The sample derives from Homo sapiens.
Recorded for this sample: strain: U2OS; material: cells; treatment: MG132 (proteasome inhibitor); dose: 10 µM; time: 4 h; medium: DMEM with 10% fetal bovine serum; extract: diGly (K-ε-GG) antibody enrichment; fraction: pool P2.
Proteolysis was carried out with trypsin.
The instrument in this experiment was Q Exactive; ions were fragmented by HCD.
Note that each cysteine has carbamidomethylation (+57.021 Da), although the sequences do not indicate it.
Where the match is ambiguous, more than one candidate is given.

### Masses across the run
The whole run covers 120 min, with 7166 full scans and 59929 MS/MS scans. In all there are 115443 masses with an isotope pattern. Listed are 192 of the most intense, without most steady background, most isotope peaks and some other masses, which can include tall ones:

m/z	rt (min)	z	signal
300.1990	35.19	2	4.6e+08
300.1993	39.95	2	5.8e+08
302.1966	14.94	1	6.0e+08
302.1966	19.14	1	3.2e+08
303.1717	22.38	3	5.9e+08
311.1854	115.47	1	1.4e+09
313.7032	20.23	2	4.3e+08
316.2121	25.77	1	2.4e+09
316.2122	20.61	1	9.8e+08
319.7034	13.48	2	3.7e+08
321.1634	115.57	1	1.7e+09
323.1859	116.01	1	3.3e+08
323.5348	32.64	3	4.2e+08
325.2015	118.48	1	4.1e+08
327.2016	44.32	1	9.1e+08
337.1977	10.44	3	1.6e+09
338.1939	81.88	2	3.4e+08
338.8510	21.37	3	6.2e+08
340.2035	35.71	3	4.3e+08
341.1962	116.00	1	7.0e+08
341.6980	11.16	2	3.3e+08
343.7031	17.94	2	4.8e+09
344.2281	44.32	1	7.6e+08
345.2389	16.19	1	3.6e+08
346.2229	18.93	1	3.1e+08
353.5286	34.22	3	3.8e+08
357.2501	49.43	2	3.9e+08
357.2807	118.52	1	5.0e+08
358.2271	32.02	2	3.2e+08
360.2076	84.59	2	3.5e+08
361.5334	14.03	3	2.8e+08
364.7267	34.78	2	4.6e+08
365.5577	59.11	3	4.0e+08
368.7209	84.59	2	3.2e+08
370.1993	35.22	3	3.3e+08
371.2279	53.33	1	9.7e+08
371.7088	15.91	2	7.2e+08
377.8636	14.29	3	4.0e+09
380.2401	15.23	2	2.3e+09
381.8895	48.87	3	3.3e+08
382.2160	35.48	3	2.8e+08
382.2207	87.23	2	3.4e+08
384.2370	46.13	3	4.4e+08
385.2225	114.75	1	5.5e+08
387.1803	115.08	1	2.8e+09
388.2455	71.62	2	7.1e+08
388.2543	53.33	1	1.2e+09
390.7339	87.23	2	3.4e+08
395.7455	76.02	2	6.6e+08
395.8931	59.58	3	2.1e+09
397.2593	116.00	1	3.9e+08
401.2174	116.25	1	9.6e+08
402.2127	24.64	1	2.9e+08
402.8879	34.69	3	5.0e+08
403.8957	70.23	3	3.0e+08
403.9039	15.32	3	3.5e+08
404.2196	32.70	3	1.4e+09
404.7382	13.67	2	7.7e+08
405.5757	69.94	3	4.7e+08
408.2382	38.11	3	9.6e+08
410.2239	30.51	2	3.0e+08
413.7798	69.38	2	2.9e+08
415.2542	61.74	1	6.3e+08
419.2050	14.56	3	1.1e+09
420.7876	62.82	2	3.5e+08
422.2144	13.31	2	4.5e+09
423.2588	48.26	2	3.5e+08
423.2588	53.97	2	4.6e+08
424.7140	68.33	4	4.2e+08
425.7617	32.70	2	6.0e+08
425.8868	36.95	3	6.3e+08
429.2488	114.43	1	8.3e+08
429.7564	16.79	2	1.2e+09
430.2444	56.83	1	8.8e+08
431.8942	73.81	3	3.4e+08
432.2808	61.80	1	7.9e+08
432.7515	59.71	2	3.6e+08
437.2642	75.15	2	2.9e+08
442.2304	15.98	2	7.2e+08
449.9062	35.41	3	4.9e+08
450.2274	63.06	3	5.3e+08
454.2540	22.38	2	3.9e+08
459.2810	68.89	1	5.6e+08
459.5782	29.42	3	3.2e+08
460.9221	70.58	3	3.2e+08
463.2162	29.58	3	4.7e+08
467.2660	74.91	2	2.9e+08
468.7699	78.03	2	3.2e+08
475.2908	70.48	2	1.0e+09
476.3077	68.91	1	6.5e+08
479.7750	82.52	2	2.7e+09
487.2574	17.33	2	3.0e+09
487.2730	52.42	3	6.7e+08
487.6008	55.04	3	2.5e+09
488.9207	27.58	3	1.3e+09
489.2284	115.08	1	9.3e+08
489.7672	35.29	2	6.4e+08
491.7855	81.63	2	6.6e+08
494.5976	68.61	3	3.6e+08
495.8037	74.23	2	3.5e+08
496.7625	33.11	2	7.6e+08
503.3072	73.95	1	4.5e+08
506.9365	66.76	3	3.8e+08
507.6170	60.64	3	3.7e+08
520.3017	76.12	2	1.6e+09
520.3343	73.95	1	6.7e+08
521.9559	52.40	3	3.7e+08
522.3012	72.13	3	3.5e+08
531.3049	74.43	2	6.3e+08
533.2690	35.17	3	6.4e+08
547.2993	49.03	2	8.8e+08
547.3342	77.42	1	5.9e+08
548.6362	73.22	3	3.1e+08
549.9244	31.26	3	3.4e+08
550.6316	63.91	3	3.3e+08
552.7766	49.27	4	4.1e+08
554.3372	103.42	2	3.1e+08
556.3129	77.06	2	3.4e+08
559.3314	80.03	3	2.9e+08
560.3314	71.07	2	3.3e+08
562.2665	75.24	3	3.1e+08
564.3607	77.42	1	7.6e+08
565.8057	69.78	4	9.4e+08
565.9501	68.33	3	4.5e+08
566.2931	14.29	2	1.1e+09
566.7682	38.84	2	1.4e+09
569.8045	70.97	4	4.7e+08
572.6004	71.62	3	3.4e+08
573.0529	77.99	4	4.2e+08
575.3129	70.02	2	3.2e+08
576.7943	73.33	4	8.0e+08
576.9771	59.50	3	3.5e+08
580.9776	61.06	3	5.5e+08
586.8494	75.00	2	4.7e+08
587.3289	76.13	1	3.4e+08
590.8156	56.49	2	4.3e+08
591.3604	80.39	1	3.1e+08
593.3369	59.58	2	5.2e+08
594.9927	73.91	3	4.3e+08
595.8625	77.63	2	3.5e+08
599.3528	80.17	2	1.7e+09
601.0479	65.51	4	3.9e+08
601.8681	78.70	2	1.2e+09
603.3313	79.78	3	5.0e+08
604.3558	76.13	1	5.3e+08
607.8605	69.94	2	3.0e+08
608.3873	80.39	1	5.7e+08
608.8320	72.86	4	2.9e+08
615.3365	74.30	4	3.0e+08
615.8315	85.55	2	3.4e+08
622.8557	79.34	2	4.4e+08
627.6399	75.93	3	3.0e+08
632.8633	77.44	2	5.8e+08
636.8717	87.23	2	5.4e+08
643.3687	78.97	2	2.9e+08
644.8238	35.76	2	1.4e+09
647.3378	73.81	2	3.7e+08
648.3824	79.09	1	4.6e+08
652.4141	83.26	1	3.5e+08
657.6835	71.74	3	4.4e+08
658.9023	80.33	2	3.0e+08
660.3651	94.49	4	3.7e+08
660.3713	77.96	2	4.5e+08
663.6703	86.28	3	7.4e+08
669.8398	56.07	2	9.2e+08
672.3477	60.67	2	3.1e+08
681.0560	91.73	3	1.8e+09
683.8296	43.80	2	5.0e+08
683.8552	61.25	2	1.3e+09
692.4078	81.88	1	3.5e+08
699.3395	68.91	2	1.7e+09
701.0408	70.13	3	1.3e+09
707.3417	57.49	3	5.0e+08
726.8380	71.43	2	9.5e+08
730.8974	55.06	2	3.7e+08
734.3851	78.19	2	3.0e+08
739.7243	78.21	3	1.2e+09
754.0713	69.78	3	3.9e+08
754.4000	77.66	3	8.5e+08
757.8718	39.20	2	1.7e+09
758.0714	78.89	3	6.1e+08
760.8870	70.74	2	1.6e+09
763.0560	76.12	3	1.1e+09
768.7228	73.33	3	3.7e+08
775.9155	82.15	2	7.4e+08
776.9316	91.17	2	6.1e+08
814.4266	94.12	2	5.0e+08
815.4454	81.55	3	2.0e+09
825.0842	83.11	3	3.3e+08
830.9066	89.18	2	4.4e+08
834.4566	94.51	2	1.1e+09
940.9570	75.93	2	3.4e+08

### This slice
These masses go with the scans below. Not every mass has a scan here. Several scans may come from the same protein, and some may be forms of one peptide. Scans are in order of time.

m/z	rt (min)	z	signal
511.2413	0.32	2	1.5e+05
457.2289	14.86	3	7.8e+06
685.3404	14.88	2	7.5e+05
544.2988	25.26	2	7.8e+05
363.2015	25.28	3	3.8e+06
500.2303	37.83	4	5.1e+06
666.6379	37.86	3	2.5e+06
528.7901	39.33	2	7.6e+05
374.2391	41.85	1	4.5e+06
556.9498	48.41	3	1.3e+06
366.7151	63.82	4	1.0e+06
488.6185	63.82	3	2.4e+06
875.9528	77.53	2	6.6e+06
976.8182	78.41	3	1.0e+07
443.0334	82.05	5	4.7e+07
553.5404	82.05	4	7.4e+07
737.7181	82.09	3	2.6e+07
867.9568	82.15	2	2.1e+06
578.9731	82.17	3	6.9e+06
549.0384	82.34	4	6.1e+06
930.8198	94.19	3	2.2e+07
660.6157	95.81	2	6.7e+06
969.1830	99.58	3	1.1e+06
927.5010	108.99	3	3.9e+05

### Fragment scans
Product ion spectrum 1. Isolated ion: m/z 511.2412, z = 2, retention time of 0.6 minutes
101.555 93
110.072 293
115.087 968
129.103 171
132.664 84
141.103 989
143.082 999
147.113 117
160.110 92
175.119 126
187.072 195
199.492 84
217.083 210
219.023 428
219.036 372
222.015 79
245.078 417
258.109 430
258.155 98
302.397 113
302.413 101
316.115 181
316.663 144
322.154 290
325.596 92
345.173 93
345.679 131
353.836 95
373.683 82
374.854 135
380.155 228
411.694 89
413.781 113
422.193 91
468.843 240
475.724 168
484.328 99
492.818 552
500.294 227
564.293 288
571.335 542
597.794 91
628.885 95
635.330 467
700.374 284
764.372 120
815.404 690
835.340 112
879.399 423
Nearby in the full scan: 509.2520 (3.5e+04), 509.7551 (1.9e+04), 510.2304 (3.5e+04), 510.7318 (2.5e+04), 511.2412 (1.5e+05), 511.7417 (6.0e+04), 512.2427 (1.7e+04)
Sequence: AADEAK[GG]M[Oxidation]R
ID confidence: 0.99
Source protein: ATP-dependent RNA helicase DHX15 (DHX15, O43143)
Annotated peaks: 143.082 -> b2 | 115.087 -> a2 | 815.404 -> y6-64 | 571.335 -> y4-64 | 635.330 -> y4 | 258.109 -> b3 | 879.399 -> y6 | 322.154 -> y2 | 564.293 -> y3 | 700.374 -> y5-64 | 500.294 -> y3-64 | 316.115 -> internal ADE | 475.724 -> y7^2 | 175.119 -> y1 | 764.372 -> y5 | 258.155 -> y2-64 | 373.683 -> y5-18^2

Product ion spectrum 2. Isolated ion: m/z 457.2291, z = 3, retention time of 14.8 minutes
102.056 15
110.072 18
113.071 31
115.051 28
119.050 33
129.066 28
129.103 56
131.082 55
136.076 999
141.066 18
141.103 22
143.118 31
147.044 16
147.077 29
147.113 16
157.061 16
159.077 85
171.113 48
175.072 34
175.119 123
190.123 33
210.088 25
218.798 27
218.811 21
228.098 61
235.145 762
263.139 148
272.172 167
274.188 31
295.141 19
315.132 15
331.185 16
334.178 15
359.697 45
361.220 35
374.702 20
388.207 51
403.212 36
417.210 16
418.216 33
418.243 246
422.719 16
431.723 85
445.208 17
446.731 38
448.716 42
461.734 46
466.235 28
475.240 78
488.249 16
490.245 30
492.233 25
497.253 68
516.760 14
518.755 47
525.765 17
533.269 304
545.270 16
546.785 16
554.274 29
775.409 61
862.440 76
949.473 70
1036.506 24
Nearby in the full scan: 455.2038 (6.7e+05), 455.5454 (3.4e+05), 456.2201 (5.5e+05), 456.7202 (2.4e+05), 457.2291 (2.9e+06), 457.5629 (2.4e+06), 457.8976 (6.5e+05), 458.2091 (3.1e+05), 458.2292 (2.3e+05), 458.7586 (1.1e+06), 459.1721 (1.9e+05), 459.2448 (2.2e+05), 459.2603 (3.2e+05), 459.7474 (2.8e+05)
Sequence: YVASSSK[GG]DGSVR
ID confidence: 0.99
Source protein: Notchless protein homolog 1 (NLE1, Q9NVX2)
Annotated peaks: 136.076 -> imm(Y) | 235.145 -> a2 | 533.269 -> y5 | 418.243 -> y4 | 263.139 -> b2 | 175.119 -> y1 | 431.723 -> y7^2 | 159.077 -> internal AS | 475.240 -> y8^2 | 862.440 -> y7 | 949.473 -> y8 | 775.409 -> y6 | 131.082 -> internal AS-28 | 388.207 -> y6^2 | 171.113 -> internal VA | 518.755 -> y9^2 | 361.220 -> y3 | 175.072 -> internal SS | 143.118 -> internal VA-28 | 274.188 -> y2 | 147.077 -> internal SS-28 | 554.274 -> y10^2 | 466.235 -> y8-18^2 | 1036.506 -> y9 | 141.066 -> internal AS-18 | 445.208 -> internal SK[GG]D | 545.270 -> y10-18^2 | 417.210 -> internal SSK[GG] | 422.719 -> y7-18^2 | 157.061 -> internal SS-18 | 334.178 -> b3

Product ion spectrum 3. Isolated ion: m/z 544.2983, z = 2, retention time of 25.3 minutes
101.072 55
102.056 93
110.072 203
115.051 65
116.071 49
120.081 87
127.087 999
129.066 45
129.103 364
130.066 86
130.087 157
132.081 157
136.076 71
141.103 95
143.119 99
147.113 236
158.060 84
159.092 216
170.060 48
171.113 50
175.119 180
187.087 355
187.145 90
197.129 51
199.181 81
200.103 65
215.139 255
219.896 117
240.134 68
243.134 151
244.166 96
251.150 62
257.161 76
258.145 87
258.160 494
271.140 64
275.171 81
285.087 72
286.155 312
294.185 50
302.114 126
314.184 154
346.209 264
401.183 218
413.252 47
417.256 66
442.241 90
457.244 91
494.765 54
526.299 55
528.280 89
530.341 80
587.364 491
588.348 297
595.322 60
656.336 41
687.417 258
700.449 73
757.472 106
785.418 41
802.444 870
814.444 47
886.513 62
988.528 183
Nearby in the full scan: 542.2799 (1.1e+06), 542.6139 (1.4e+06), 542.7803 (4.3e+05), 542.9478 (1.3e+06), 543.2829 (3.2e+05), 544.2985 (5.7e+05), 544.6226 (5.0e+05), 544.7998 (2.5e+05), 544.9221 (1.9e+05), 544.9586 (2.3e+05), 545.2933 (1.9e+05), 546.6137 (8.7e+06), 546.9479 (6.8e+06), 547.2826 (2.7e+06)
Sequence: VWDVK[GG]AQK
ID confidence: 0.99
Source protein: Notchless protein homolog 1 (NLE1, Q9NVX2)
Annotated peaks: 802.444 -> y6 | 258.160 -> a2 | 129.103 -> y1-18 | 286.155 -> b2 | 588.348 -> y4 | 346.209 -> y3 | 687.417 -> y5 | 147.113 -> y1 | 401.183 -> b3 | 159.092 -> imm(W) | 988.528 -> y7 | 130.087 -> y1-17 | 457.244 -> internal DVK[GG] | 442.241 -> internal K[GG]AQ | 528.280 -> internal DVK[GG]A | 258.145 -> y2-17 | 275.171 -> y2 | 257.161 -> y2-18 | 101.072 -> imm(Q) | 494.765 -> y7^2 | 413.252 -> internal VK[GG]A | 785.418 -> y6-17

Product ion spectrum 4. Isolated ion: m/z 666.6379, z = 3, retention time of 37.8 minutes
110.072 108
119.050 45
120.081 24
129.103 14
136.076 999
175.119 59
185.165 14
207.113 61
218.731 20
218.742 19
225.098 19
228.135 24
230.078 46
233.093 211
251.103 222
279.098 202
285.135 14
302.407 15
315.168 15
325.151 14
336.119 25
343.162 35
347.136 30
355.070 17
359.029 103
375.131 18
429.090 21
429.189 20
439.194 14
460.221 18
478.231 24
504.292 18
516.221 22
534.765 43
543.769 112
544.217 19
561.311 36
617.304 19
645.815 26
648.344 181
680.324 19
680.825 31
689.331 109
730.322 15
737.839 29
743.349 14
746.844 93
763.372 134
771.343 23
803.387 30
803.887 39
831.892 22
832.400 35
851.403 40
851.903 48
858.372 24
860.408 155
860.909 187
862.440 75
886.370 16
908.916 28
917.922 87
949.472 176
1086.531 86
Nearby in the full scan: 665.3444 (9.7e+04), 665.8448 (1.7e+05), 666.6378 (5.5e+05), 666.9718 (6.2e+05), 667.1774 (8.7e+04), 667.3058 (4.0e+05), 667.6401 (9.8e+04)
Sequence: YDGGLDSGFHSVDSGSK[GG]R
ID confidence: 0.99
Source protein: Leucine-rich repeat and calponin homology domain-containing protein 4 (LRCH4, O75427)
Annotated peaks: 136.076 -> imm(Y) | 251.103 -> a2 | 279.098 -> b2 | 860.909 -> y16^2 isotope | 648.344 -> y5 | 949.472 -> y8 | 860.408 -> y16^2 | 763.372 -> y6 | 543.769 -> y9^2 | 689.331 -> y12^2 | 110.072 -> imm(H) | 746.844 -> y13^2 | 917.922 -> y17^2 | 1086.531 -> y9 | 862.440 -> y7 | 175.119 -> y1 | 851.903 -> y16-18^2 isotope | 230.078 -> internal DGG | 534.765 -> y9-18^2 | 851.403 -> y16-18^2 | 803.887 -> y14^2 isotope | 561.311 -> y4 | 343.162 -> internal DGGL | 832.400 -> y15^2 isotope | 680.825 -> y12-18^2 isotope | 803.387 -> y14^2 | 737.839 -> y13-18^2 | 908.916 -> y17-18^2 | 645.815 -> y11^2 | 336.119 -> b3 | 120.081 -> imm(F) | 228.135 -> internal GGL | 831.892 -> y15^2 | 516.221 -> b10-18^2 | 429.189 -> internal SGFH | 225.098 -> internal HS | 617.304 -> y10^2 | 680.324 -> y12-18^2 | 375.131 -> b4-18 | 504.292 -> y3 | 285.135 -> internal FH | 439.194 -> internal HSVD

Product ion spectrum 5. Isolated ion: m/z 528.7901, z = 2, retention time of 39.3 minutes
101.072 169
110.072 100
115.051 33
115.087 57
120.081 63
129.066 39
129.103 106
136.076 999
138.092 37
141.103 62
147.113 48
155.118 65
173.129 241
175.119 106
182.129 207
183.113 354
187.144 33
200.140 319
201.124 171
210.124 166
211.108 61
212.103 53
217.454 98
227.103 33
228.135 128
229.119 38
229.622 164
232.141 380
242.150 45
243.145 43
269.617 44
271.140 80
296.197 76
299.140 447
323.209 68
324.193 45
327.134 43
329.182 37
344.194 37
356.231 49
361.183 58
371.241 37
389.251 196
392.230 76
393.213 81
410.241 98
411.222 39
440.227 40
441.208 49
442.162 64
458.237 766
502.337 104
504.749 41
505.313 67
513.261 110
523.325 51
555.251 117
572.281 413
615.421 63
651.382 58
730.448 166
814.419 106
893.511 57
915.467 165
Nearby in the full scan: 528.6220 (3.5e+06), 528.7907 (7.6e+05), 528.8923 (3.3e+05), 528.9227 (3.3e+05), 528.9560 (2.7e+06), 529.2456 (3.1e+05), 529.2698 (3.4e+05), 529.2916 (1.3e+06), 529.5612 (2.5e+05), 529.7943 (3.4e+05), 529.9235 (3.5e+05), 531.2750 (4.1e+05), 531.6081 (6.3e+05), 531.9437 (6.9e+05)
Sequence: YYDILK[GG]K
ID confidence: 0.75
Other possibilities: YYDIIK[GG]K, probability 0.25
These differ only by I and L, which have the same mass.
Source protein: ATP-dependent RNA helicase DHX15 (DHX15, O43143) (or a close relative)
Annotated peaks for the first candidate: 136.076 -> imm(Y) | 299.140 -> a2 | 389.251 -> y2 | 730.448 -> y5 | 555.251 -> b4 | 129.103 -> y1-18 | 502.337 -> y3 | 442.162 -> b3 | 615.421 -> y4 | 893.511 -> y6 | 147.113 -> y1 | 327.134 -> b2 | 371.241 -> y2-18

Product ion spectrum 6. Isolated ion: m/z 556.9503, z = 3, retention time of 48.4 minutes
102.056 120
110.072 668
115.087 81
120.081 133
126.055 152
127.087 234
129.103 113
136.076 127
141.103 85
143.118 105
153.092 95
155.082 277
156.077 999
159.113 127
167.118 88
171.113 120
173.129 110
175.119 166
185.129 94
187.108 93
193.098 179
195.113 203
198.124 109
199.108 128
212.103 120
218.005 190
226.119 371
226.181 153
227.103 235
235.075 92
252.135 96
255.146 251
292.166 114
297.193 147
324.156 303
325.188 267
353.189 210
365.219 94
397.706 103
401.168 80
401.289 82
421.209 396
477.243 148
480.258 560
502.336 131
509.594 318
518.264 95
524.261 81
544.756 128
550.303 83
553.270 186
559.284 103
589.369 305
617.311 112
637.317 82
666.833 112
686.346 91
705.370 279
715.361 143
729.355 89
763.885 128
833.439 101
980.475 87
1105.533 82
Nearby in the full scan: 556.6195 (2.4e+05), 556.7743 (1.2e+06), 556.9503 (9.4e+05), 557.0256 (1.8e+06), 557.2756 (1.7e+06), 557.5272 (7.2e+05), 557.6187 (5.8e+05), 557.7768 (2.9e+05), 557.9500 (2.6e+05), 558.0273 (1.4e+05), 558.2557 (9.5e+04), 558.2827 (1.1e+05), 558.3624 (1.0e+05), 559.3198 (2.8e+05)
Sequence: VSM[Oxidation]LK[GG]M[Oxidation]DESTLLR
ID confidence: 0.90
Source protein: TraB domain-containing protein (TRABD, Q9H4I3)
Annotated peaks: 589.369 -> y5 | 175.119 -> y1 | 502.336 -> y4 | 159.113 -> a2 | 102.056 -> imm(E) | 833.439 -> y7 | 187.108 -> b2 | 980.475 -> y8 | 401.289 -> y3

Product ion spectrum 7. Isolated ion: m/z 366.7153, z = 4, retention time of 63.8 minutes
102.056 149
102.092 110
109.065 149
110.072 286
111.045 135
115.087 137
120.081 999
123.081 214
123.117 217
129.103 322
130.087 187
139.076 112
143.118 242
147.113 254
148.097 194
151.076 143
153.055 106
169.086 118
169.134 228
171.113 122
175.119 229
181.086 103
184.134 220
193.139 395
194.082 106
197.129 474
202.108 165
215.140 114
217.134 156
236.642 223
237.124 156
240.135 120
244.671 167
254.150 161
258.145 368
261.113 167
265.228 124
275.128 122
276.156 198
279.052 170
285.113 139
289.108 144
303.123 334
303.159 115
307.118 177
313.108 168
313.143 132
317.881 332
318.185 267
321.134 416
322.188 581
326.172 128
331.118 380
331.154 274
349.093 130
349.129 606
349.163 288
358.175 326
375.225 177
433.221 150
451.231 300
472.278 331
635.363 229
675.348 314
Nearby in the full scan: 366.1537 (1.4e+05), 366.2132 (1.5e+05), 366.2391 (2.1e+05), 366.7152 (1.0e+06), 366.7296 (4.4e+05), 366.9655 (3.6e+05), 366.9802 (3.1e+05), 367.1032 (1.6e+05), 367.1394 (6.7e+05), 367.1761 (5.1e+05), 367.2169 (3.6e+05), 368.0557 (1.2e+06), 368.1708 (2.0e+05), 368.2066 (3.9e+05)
Sequence: AK[GG]ALHIPFPVEK
ID confidence: 0.90
Source protein: Nuclear factor erythroid 2-related factor 2 (NFE2L2, Q16236)
Annotated peaks: 120.081 -> imm(F) | 322.188 -> internal ALH | 258.145 -> y2-18 | 472.278 -> y4 | 129.103 -> y1-18 | 110.072 -> imm(H) | 318.185 -> b5^2 | 147.113 -> y1 | 635.363 -> b5 | 236.642 -> y4^2 | 276.156 -> y2 | 130.087 -> y1-17 | 375.225 -> y3 | 102.056 -> imm(E) | 326.172 -> internal PVE

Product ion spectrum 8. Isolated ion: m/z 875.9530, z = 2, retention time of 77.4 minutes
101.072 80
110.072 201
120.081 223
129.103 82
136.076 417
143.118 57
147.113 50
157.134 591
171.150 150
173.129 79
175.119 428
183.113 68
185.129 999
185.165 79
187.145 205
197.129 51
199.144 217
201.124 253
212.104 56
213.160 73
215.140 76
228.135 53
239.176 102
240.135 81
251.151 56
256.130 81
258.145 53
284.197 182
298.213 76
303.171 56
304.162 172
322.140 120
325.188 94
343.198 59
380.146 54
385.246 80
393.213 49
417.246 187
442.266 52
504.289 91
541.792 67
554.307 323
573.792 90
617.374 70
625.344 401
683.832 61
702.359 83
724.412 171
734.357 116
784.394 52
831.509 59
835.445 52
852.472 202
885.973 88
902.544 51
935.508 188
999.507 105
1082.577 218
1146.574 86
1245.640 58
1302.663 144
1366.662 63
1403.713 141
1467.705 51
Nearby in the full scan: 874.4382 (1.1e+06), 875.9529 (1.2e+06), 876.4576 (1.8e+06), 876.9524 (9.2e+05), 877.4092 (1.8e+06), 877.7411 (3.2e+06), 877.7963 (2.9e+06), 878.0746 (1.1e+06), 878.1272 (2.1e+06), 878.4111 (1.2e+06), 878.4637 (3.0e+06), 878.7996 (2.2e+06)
Sequence: ALVTGYFM[Oxidation]QVAHLER
ID confidence: 0.99
Source protein: ATP-dependent RNA helicase DHX15 (DHX15, O43143)
Annotated peaks: 185.129 -> b2 | 157.134 -> a2 | 175.119 -> y1 | 136.076 -> imm(Y) | 625.344 -> y5 | 554.307 -> y4 | 201.124 -> internal VT | 120.081 -> imm(F) | 1082.577 -> y9-64 | 852.472 -> y7 | 110.072 -> imm(H) | 935.508 -> y8-64 | 417.246 -> y3 | 284.197 -> b3 | 304.162 -> y2 | 724.412 -> y6 | 1302.663 -> y11-64 | 1403.713 -> y12-64 | 322.140 -> internal TGY | 734.357 -> y12^2 | 999.507 -> y8 | 573.792 -> y9^2 | 1146.574 -> y9 | 702.359 -> y12-64^2 | 240.135 -> internal VTG-18 | 101.072 -> imm(Q) | 385.246 -> b4 | 185.165 -> internal LV-28 | 173.129 -> internal VT-28 | 213.160 -> internal LV | 183.113 -> internal VT-18 | 541.792 -> y9-64^2 | 1366.662 -> y11 | 683.832 -> y11^2 | 1245.640 -> y10-64 | 251.151 -> internal HL | 228.135 -> internal QV | 258.145 -> internal VTG | 835.445 -> y7-17 | 442.266 -> b5 | 1467.705 -> y12

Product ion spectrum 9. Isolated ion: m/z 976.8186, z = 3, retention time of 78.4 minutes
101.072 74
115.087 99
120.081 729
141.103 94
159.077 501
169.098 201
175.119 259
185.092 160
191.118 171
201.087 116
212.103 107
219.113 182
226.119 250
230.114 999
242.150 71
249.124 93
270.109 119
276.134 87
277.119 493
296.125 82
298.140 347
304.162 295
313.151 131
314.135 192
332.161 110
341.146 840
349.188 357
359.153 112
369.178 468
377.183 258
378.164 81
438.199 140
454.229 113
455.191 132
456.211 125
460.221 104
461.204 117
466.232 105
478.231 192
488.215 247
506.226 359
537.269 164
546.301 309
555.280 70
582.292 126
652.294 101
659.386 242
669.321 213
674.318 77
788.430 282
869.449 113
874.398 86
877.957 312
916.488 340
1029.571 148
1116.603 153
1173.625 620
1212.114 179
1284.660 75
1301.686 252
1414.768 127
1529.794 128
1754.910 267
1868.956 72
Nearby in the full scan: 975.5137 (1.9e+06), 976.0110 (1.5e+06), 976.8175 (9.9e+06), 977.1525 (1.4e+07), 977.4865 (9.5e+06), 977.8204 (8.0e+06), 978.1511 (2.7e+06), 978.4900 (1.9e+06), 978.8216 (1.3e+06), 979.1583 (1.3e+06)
Sequence: TGAFEPAEASVNPQDLQGSLQELK[GG]ER
ID confidence: 0.99
Source protein: Notchless protein homolog 1 (NLE1, Q9NVX2)
Annotated peaks: 230.114 -> b3 | 341.146 -> internal PQD | 120.081 -> imm(F) | 1173.625 -> y9 | 159.077 -> b2 | 277.119 -> internal FE | 369.178 -> internal PAEA | 506.226 -> b5 | 349.188 -> a4 | 298.140 -> internal EPA | 916.488 -> y6 | 877.957 -> y14^2 | 546.301 -> y3 | 304.162 -> y2 | 788.430 -> y5 | 1754.910 -> y14 | 175.119 -> y1 | 377.183 -> b4 | 1301.686 -> y10 | 226.119 -> internal PQ | 488.215 -> b5-18 | 659.386 -> y4 | 169.098 -> internal PA | 478.231 -> a5 | 219.113 -> internal AF | 1212.114 -> y21^2 | 191.118 -> internal AF-28 | 1116.603 -> y8 | 1029.571 -> y7 | 455.191 -> internal NPQD | 1529.794 -> y12 | 1414.768 -> y11 | 582.292 -> internal PQDLQ | 456.211 -> internal PAEAS | 201.087 -> internal AE | 869.449 -> y14-17^2 | 454.229 -> internal PQDL | 212.103 -> b3-18 | 141.103 -> internal PA-28 | 249.124 -> internal FE-28 | 276.134 -> internal GAF | 874.398 -> b9 | 674.318 -> b7 | 1284.660 -> y10-17 | 101.072 -> imm(Q) | 1868.956 -> y15 | 242.150 -> internal LQ | 555.280 -> internal PAEASV

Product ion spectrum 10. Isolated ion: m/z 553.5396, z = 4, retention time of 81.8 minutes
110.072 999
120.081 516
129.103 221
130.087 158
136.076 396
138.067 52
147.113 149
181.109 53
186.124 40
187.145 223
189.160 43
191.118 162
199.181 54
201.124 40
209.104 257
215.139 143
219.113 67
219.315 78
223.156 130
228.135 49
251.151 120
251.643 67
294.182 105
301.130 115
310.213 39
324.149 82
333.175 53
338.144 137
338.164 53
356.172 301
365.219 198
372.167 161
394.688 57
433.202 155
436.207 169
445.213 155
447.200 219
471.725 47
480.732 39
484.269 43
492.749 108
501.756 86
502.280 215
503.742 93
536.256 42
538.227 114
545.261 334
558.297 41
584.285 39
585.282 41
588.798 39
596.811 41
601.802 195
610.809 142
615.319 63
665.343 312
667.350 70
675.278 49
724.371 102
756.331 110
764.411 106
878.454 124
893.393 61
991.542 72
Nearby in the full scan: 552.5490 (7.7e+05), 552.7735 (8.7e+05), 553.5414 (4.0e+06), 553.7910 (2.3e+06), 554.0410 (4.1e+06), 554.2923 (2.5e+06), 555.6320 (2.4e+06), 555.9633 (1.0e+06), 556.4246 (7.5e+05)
Sequence: FAHIDGDHLTLLNVYHAFK
ID confidence: 0.99
Source protein: ATP-dependent RNA helicase DHX15 (DHX15, O43143)
Annotated peaks: 110.072 -> imm(H) | 120.081 -> imm(F) | 136.076 -> imm(Y) | 545.261 -> b10-18^2 | 665.343 -> y5 | 356.172 -> b3 | 209.104 -> internal AH | 187.145 -> internal LT-28 | 129.103 -> y1-18 | 447.200 -> b8^2 | 502.280 -> y4 | 365.219 -> y3 | 601.802 -> b11-18^2 | 191.118 -> a2 | 372.167 -> internal YHA | 130.087 -> y1-17 | 147.113 -> y1 | 215.139 -> internal LT | 610.809 -> b11^2 | 223.156 -> internal HI-28 | 878.454 -> y7 | 251.151 -> internal HI | 301.130 -> internal YH | 756.331 -> b7 | 764.411 -> y6 | 294.182 -> y2 | 724.371 -> b13^2 | 503.742 -> b9^2 | 991.542 -> y8 | 667.350 -> b12^2 | 251.643 -> y4^2 | 219.113 -> b2 | 893.393 -> b8 | 181.109 -> internal AH-28 | 333.175 -> y5^2 | 338.164 -> b3-18 | 228.135 -> internal LN | 484.269 -> y4-18 | 584.285 -> b5

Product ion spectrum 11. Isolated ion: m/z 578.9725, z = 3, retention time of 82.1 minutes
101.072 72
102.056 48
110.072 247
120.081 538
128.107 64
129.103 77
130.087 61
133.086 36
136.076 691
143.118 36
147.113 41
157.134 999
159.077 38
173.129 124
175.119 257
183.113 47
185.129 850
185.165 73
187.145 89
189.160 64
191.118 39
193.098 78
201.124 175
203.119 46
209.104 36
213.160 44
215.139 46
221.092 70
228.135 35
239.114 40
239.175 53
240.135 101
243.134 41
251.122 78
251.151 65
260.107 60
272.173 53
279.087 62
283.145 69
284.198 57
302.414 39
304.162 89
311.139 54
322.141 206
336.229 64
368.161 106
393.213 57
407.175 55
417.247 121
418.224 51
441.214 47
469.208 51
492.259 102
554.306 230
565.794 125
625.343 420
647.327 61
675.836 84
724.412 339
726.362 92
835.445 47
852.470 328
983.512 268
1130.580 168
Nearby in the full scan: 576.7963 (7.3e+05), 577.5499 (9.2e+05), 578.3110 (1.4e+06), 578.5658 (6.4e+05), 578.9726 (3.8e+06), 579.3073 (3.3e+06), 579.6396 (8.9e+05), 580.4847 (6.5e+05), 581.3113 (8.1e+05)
Relative to scan 8, this peptide measures about 16.00 Da lighter. The peaks in common include scan 8's b3, y1, y2, y3, y4, y5, y6 and y7. Shifted by that mass, divided by the ion's charge: that scan's y8 to 983.512, y9 to 1130.580, y9^2 to 565.794, y11^2 to 675.836, y12^2 to 726.362.
Sequence: ALVTGYFMQVAHLER
ID confidence: 0.99
Source protein: ATP-dependent RNA helicase DHX15 (DHX15, O43143)
Annotated peaks: 157.134 -> a2 | 185.129 -> b2 | 136.076 -> imm(Y) | 120.081 -> imm(F) | 625.343 -> y5 | 724.412 -> y6 | 852.470 -> y7 | 983.512 -> y8 | 175.119 -> y1 | 110.072 -> imm(H) | 554.306 -> y4 | 322.141 -> internal TGY | 201.124 -> internal VT | 1130.580 -> y9 | 565.794 -> y9^2 | 173.129 -> internal VT-28 | 417.247 -> y3 | 368.161 -> internal GYF | 492.259 -> y8^2 | 726.362 -> y12^2 | 304.162 -> y2 | 675.836 -> y11^2 | 193.098 -> internal GY-28 | 185.165 -> internal LV-28 | 101.072 -> imm(Q) | 221.092 -> internal GY | 283.145 -> internal YF-28 | 251.151 -> internal HL | 647.327 -> y10^2 | 260.107 -> internal MQ | 284.198 -> b3 | 407.175 -> internal FMQ | 311.139 -> internal YF | 418.224 -> y7-17^2 | 469.208 -> internal TGYF | 102.056 -> imm(E) | 835.445 -> y7-17 | 183.113 -> internal VT-18 | 215.139 -> internal LE-28 | 213.160 -> internal LV | 243.134 -> internal LE | 159.077 -> internal TG | 209.104 -> internal AH | 228.135 -> internal QV

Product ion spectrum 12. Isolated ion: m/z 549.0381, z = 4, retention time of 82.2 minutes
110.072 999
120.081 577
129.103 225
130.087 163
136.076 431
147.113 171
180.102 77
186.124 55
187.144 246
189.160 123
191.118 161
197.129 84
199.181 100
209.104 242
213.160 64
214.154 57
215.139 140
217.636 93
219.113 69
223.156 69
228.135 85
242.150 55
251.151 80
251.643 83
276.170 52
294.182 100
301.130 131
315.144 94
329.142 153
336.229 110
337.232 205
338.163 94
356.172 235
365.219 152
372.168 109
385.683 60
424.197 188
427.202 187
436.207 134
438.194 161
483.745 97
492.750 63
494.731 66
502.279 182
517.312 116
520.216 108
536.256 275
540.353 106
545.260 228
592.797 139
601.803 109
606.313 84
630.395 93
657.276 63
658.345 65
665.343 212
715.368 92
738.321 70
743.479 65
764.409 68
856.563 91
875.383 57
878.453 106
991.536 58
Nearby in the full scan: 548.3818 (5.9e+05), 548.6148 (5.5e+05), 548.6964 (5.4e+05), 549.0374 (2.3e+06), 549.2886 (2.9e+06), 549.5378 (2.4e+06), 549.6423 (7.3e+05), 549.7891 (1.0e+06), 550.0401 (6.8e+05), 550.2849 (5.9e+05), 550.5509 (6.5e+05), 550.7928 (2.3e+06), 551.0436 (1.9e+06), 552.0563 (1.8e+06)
Sequence: FAHID[Dehydrated]GDHLTLLNVYHAFK
ID confidence: 0.45
Other possibilities: FAHIDGD[Dehydrated]HLTLLNVYHAFK, probability 0.45; something unlisted, probability 0.10
Same sequence; the site is what is uncertain.
Source protein: ATP-dependent RNA helicase DHX15 (DHX15, O43143)
Annotated peaks for the first candidate: 110.072 -> imm(H) | 120.081 -> imm(F) | 136.076 -> imm(Y) | 536.256 -> b10-18^2 | 187.144 -> internal LT-28 | 209.104 -> internal AH | 356.172 -> b3 | 545.260 -> b10^2 | 129.103 -> y1-18 | 665.343 -> y5 | 502.279 -> y4 | 147.113 -> y1 | 130.087 -> y1-17 | 191.118 -> a2 | 438.194 -> b8^2 | 365.219 -> y3 | 215.139 -> internal LT | 592.797 -> b11-18^2 | 301.130 -> internal YH | 601.803 -> b11^2 | 372.168 -> internal YHA | 878.453 -> y7 | 294.182 -> y2 | 338.163 -> b3-18 | 715.368 -> b13^2 | 228.135 -> internal LN | 197.129 -> internal LT-18 | 251.643 -> y4^2 | 251.151 -> internal HI | 738.321 -> b7 | 223.156 -> internal HI-28 | 219.113 -> b2 | 764.409 -> y6 | 494.731 -> b9^2 | 658.345 -> b12^2 | 991.536 -> y8 | 875.383 -> b8 | 276.170 -> y2-18

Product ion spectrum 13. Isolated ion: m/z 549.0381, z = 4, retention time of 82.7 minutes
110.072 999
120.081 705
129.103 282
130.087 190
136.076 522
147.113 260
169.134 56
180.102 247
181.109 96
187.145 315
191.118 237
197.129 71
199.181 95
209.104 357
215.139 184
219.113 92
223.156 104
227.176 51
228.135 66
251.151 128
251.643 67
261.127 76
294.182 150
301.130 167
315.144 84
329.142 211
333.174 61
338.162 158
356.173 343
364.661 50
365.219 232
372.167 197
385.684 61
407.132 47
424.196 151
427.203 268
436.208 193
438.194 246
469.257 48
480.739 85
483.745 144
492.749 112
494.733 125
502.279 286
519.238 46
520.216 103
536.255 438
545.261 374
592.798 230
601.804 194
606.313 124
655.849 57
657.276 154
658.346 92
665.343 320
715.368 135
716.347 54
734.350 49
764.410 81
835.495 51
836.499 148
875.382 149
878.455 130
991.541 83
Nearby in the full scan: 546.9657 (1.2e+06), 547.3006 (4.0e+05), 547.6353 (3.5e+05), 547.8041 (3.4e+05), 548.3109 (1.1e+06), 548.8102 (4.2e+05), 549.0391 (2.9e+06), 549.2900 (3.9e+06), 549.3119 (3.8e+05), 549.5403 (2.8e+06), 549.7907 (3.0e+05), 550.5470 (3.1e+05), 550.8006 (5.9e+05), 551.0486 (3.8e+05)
Sequence: FAHIDGD[Dehydrated]HLTLLNVYHAFK
ID confidence: 0.45
Other possibilities: FAHID[Dehydrated]GDHLTLLNVYHAFK, probability 0.45; something unlisted, probability 0.10
Same sequence; the site is what is uncertain.
Source protein: ATP-dependent RNA helicase DHX15 (DHX15, O43143)
Annotated peaks for the first candidate: 110.072 -> imm(H) | 120.081 -> imm(F) | 136.076 -> imm(Y) | 536.255 -> b10-18^2 | 545.261 -> b10^2 | 209.104 -> internal AH | 356.173 -> b3 | 665.343 -> y5 | 187.145 -> internal LT-28 | 502.279 -> y4 | 129.103 -> y1-18 | 147.113 -> y1 | 438.194 -> b8^2 | 191.118 -> a2 | 365.219 -> y3 | 592.798 -> b11-18^2 | 372.167 -> internal YHA | 601.804 -> b11^2 | 130.087 -> y1-17 | 215.139 -> internal LT | 301.130 -> internal YH | 338.162 -> b3-18 | 294.182 -> y2 | 875.382 -> b8 | 715.368 -> b13^2 | 878.455 -> y7 | 251.151 -> internal HI | 494.733 -> b9^2 | 223.156 -> internal HI-28 | 181.109 -> internal AH-28 | 199.181 -> internal LL-28 | 219.113 -> b2 | 658.346 -> b12^2 | 991.541 -> y8 | 764.410 -> y6 | 197.129 -> internal LT-18 | 251.643 -> y4^2 | 228.135 -> internal LN | 333.174 -> y5^2 | 227.176 -> internal LL | 469.257 -> b4 | 407.132 -> internal DGD[Dehydrated]H | 519.238 -> internal YHAF

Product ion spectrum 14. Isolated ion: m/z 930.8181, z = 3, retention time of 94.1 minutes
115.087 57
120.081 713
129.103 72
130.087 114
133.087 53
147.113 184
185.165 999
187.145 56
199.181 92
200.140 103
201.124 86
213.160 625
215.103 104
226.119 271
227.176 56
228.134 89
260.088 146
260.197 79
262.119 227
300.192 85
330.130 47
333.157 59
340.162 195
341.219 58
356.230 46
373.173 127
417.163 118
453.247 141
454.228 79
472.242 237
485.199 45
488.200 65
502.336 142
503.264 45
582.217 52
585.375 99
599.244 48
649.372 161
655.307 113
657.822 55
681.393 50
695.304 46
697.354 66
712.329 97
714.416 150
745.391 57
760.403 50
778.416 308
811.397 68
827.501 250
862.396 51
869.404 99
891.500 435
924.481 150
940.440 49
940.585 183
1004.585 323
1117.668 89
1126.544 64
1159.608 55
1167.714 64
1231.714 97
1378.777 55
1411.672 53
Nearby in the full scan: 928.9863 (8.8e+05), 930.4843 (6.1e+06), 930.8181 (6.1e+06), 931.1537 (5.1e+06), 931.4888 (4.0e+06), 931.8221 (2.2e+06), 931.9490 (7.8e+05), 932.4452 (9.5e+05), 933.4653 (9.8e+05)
Sequence: VLSGDPQNLSDVDAFNLLLEM[Oxidation]K[GG]LK picked at isotope +1
ID confidence: 0.99
Source protein: TraB domain-containing protein (TRABD, Q9H4I3)
Annotated peaks: 185.165 -> a2 | 120.081 -> imm(F) | 213.160 -> b2 | 891.500 -> y6 | 1004.585 -> y7 | 778.416 -> y5 | 226.119 -> internal PQ | 827.501 -> y6-64 | 472.242 -> b5 | 262.119 -> internal FN | 340.162 -> internal PQN | 147.113 -> y1 | 940.585 -> y7-64 | 649.372 -> y4 | 714.416 -> y5-64 | 924.481 -> b9 | 260.088 -> internal SGD | 502.336 -> y3 | 453.247 -> internal PQNL | 373.173 -> internal LSGD | 417.163 -> internal SDVD | 130.087 -> y1-17 | 655.307 -> internal PQNLSD | 215.103 -> internal DV | 200.140 -> internal NL-28 | 585.375 -> y4-64 | 1231.714 -> y9 | 199.181 -> internal LL-28 | 228.134 -> internal NL | 1117.668 -> y8 | 201.124 -> internal LS | 300.192 -> b3 | 260.197 -> y2 | 454.228 -> b5-18 | 129.103 -> y1-18 | 811.397 -> b8 | 697.354 -> b7 | 1126.544 -> b11 | 1167.714 -> y9-64 | 333.157 -> internal AFN | 341.219 -> internal NLL | 227.176 -> internal LL | 1159.608 -> y19^2 | 1378.777 -> y10 | 1411.672 -> b14 | 760.403 -> y5-18 | 330.130 -> internal DVD | 356.230 -> internal K[GG]L | 503.264 -> internal M[Oxidation]K[GG]L

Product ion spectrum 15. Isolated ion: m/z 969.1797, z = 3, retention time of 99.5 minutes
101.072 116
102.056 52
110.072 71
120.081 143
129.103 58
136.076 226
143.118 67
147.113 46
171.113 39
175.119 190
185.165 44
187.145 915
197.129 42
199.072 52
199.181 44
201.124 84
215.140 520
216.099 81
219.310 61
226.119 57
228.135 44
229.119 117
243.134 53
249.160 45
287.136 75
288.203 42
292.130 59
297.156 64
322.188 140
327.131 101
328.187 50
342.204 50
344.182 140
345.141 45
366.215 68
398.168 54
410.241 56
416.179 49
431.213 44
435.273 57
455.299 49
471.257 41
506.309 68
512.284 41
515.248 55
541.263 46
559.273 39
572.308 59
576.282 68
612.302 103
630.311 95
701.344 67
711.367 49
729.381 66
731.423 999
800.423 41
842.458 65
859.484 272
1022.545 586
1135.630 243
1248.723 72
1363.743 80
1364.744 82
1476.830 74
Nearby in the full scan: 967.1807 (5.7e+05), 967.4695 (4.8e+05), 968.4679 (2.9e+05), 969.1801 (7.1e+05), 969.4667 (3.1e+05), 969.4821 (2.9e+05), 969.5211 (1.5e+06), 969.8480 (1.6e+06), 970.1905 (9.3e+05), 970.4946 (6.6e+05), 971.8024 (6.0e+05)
Sequence: TLESQAVETEK[GG]VLDIIYQPQAIFR
ID confidence: 0.99
Source protein: Notchless protein homolog 1 (NLE1, Q9NVX2)
Annotated peaks: 731.423 -> y6 | 187.145 -> a2 | 1022.545 -> y8 | 215.140 -> b2 | 859.484 -> y7 | 1135.630 -> y9 | 136.076 -> imm(Y) | 175.119 -> y1 | 120.081 -> imm(F) | 322.188 -> y2 | 344.182 -> b3 | 229.119 -> internal VE | 101.072 -> imm(Q) | 612.302 -> b6-18 | 327.131 -> internal ESQ-18 | 630.311 -> b6 | 201.124 -> internal VE-28 | 1364.744 -> y11 isotope | 216.099 -> internal SQ | 1363.743 -> y11 | 287.136 -> internal SQA | 1476.830 -> y12 | 1248.723 -> y10 | 506.309 -> y4 | 366.215 -> y6^2 | 143.118 -> internal AV-28 | 729.381 -> b7 | 842.458 -> y7-17 | 297.156 -> internal PQA | 292.130 -> internal YQ | 572.308 -> internal TEK[GG]V | 226.119 -> internal QP | 435.273 -> y3 | 410.241 -> internal PQAI | 243.134 -> internal LE | 102.056 -> imm(E) | 328.187 -> internal VLD | 342.204 -> internal LDI | 711.367 -> b7-18 | 455.299 -> internal K[GG]VL | 416.179 -> internal ESQA | 541.263 -> b5-18 | 345.141 -> internal ESQ | 431.213 -> b4 | 197.129 -> b2-18 | 471.257 -> internal EK[GG]V | 171.113 -> internal AV | 559.273 -> b5

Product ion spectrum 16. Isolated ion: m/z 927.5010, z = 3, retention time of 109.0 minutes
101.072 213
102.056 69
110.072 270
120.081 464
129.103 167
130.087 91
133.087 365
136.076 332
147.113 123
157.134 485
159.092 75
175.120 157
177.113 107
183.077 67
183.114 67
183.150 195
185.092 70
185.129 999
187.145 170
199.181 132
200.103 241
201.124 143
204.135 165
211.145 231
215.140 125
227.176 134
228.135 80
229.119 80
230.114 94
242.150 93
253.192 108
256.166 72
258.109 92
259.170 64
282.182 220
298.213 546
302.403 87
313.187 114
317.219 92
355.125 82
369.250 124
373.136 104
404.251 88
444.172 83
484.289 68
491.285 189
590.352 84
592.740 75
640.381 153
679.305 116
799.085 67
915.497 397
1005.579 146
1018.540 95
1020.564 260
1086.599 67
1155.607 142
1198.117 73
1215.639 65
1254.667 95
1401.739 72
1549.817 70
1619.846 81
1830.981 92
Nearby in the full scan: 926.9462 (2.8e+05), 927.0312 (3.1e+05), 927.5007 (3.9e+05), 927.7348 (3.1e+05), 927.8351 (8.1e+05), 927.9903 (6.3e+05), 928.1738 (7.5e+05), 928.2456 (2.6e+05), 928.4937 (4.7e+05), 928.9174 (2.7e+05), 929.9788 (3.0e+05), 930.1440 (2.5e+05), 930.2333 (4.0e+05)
Sequence: ALLAQEDPLPLAFFVHDAEIVSSLGK
ID confidence: 0.99
Source protein: Notchless protein homolog 1 (NLE1, Q9NVX2)
Annotated peaks: 185.129 -> b2 | 298.213 -> b3 | 157.134 -> a2 | 120.081 -> imm(F) | 915.497 -> y17^2 | 110.072 -> imm(H) | 1020.564 -> y19^2 | 200.103 -> internal AQ | 211.145 -> internal PL | 282.182 -> internal PLA | 101.072 -> imm(Q) | 183.150 -> internal PL-28 | 491.285 -> y5 | 129.103 -> y1-18 | 204.135 -> y2 | 201.124 -> internal SL | 1155.607 -> y11 | 227.176 -> internal LL | 199.181 -> internal LL-28 | 369.250 -> b4 | 147.113 -> y1 | 313.187 -> internal LAQ | 373.136 -> internal QED | 1254.667 -> y12 | 1018.540 -> y10 | 230.114 -> internal QE-28 | 258.109 -> internal QE | 317.219 -> y3 | 130.087 -> y1-17 | 404.251 -> y4 | 590.352 -> y6 | 444.172 -> internal AQED | 355.125 -> internal QED-18 | 1619.846 -> y15 | 1198.117 -> y22-17^2 | 1401.739 -> y13 | 102.056 -> imm(E) | 183.114 -> internal SL-18

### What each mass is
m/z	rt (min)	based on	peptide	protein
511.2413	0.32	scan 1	AADEAK[GG]M[Oxidation]R	DHX15
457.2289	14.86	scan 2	YVASSSK[GG]DGSVR	NLE1
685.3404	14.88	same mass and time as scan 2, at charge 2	YVASSSK[GG]DGSVR	NLE1
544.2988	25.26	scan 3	VWDVK[GG]AQK	NLE1
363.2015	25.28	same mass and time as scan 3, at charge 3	VWDVK[GG]AQK	NLE1
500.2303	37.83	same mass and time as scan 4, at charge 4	YDGGLDSGFHSVDSGSK[GG]R	LRCH4
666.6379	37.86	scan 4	YDGGLDSGFHSVDSGSK[GG]R	LRCH4
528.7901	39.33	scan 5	YYDILK[GG]K (I or L uncertain)	DHX15 (or a close relative)
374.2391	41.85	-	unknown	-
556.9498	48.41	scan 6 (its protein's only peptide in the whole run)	VSM[Oxidation]LK[GG]M[Oxidation]DESTLLR	TRABD (rests on one peptide)
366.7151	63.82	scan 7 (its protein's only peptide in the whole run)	AK[GG]ALHIPFPVEK	NFE2L2 (rests on one peptide)
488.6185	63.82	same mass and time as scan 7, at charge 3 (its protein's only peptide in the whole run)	AK[GG]ALHIPFPVEK	NFE2L2 (rests on one peptide)
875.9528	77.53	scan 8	ALVTGYFM[Oxidation]QVAHLER	DHX15
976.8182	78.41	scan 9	TGAFEPAEASVNPQDLQGSLQELK[GG]ER	NLE1
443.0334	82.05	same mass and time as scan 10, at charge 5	FAHIDGDHLTLLNVYHAFK	DHX15
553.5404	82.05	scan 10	FAHIDGDHLTLLNVYHAFK	DHX15
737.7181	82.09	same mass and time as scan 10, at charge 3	FAHIDGDHLTLLNVYHAFK	DHX15
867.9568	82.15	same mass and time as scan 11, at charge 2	ALVTGYFMQVAHLER	DHX15
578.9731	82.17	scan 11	ALVTGYFMQVAHLER	DHX15
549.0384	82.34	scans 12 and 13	FAHIDGD[Dehydrated]HLTLLNVYHAFK (site uncertain)	DHX15
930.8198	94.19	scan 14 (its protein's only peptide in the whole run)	VLSGDPQNLSDVDAFNLLLEM[Oxidation]K[GG]LK picked at isotope +1	TRABD (rests on one peptide)
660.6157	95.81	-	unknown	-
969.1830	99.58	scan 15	TLESQAVETEK[GG]VLDIIYQPQAIFR	NLE1
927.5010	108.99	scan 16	ALLAQEDPLPLAFFVHDAEIVSSLGK	NLE1

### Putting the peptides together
- Scans 1, 5, 8, 10, 11, 12 and 13: 4 peptides of ATP-dependent RNA helicase DHX15 (DHX15, O43143). These scans cover residues 127-133, 609-635 and 692-706 of its 795 residues. 1 of the peptides could also come from a close relative.
- Scans 2, 3, 9, 15 and 16: 5 peptides of Notchless protein homolog 1 (NLE1, Q9NVX2). These scans cover residues 50-99, 218-229, 303-328 and 440-447 of its 485 residues.
- Scans 6 and 14: 2 peptides of TraB domain-containing protein (TRABD, Q9H4I3). These scans cover residues 29-52 and 112-124 of its 376 residues.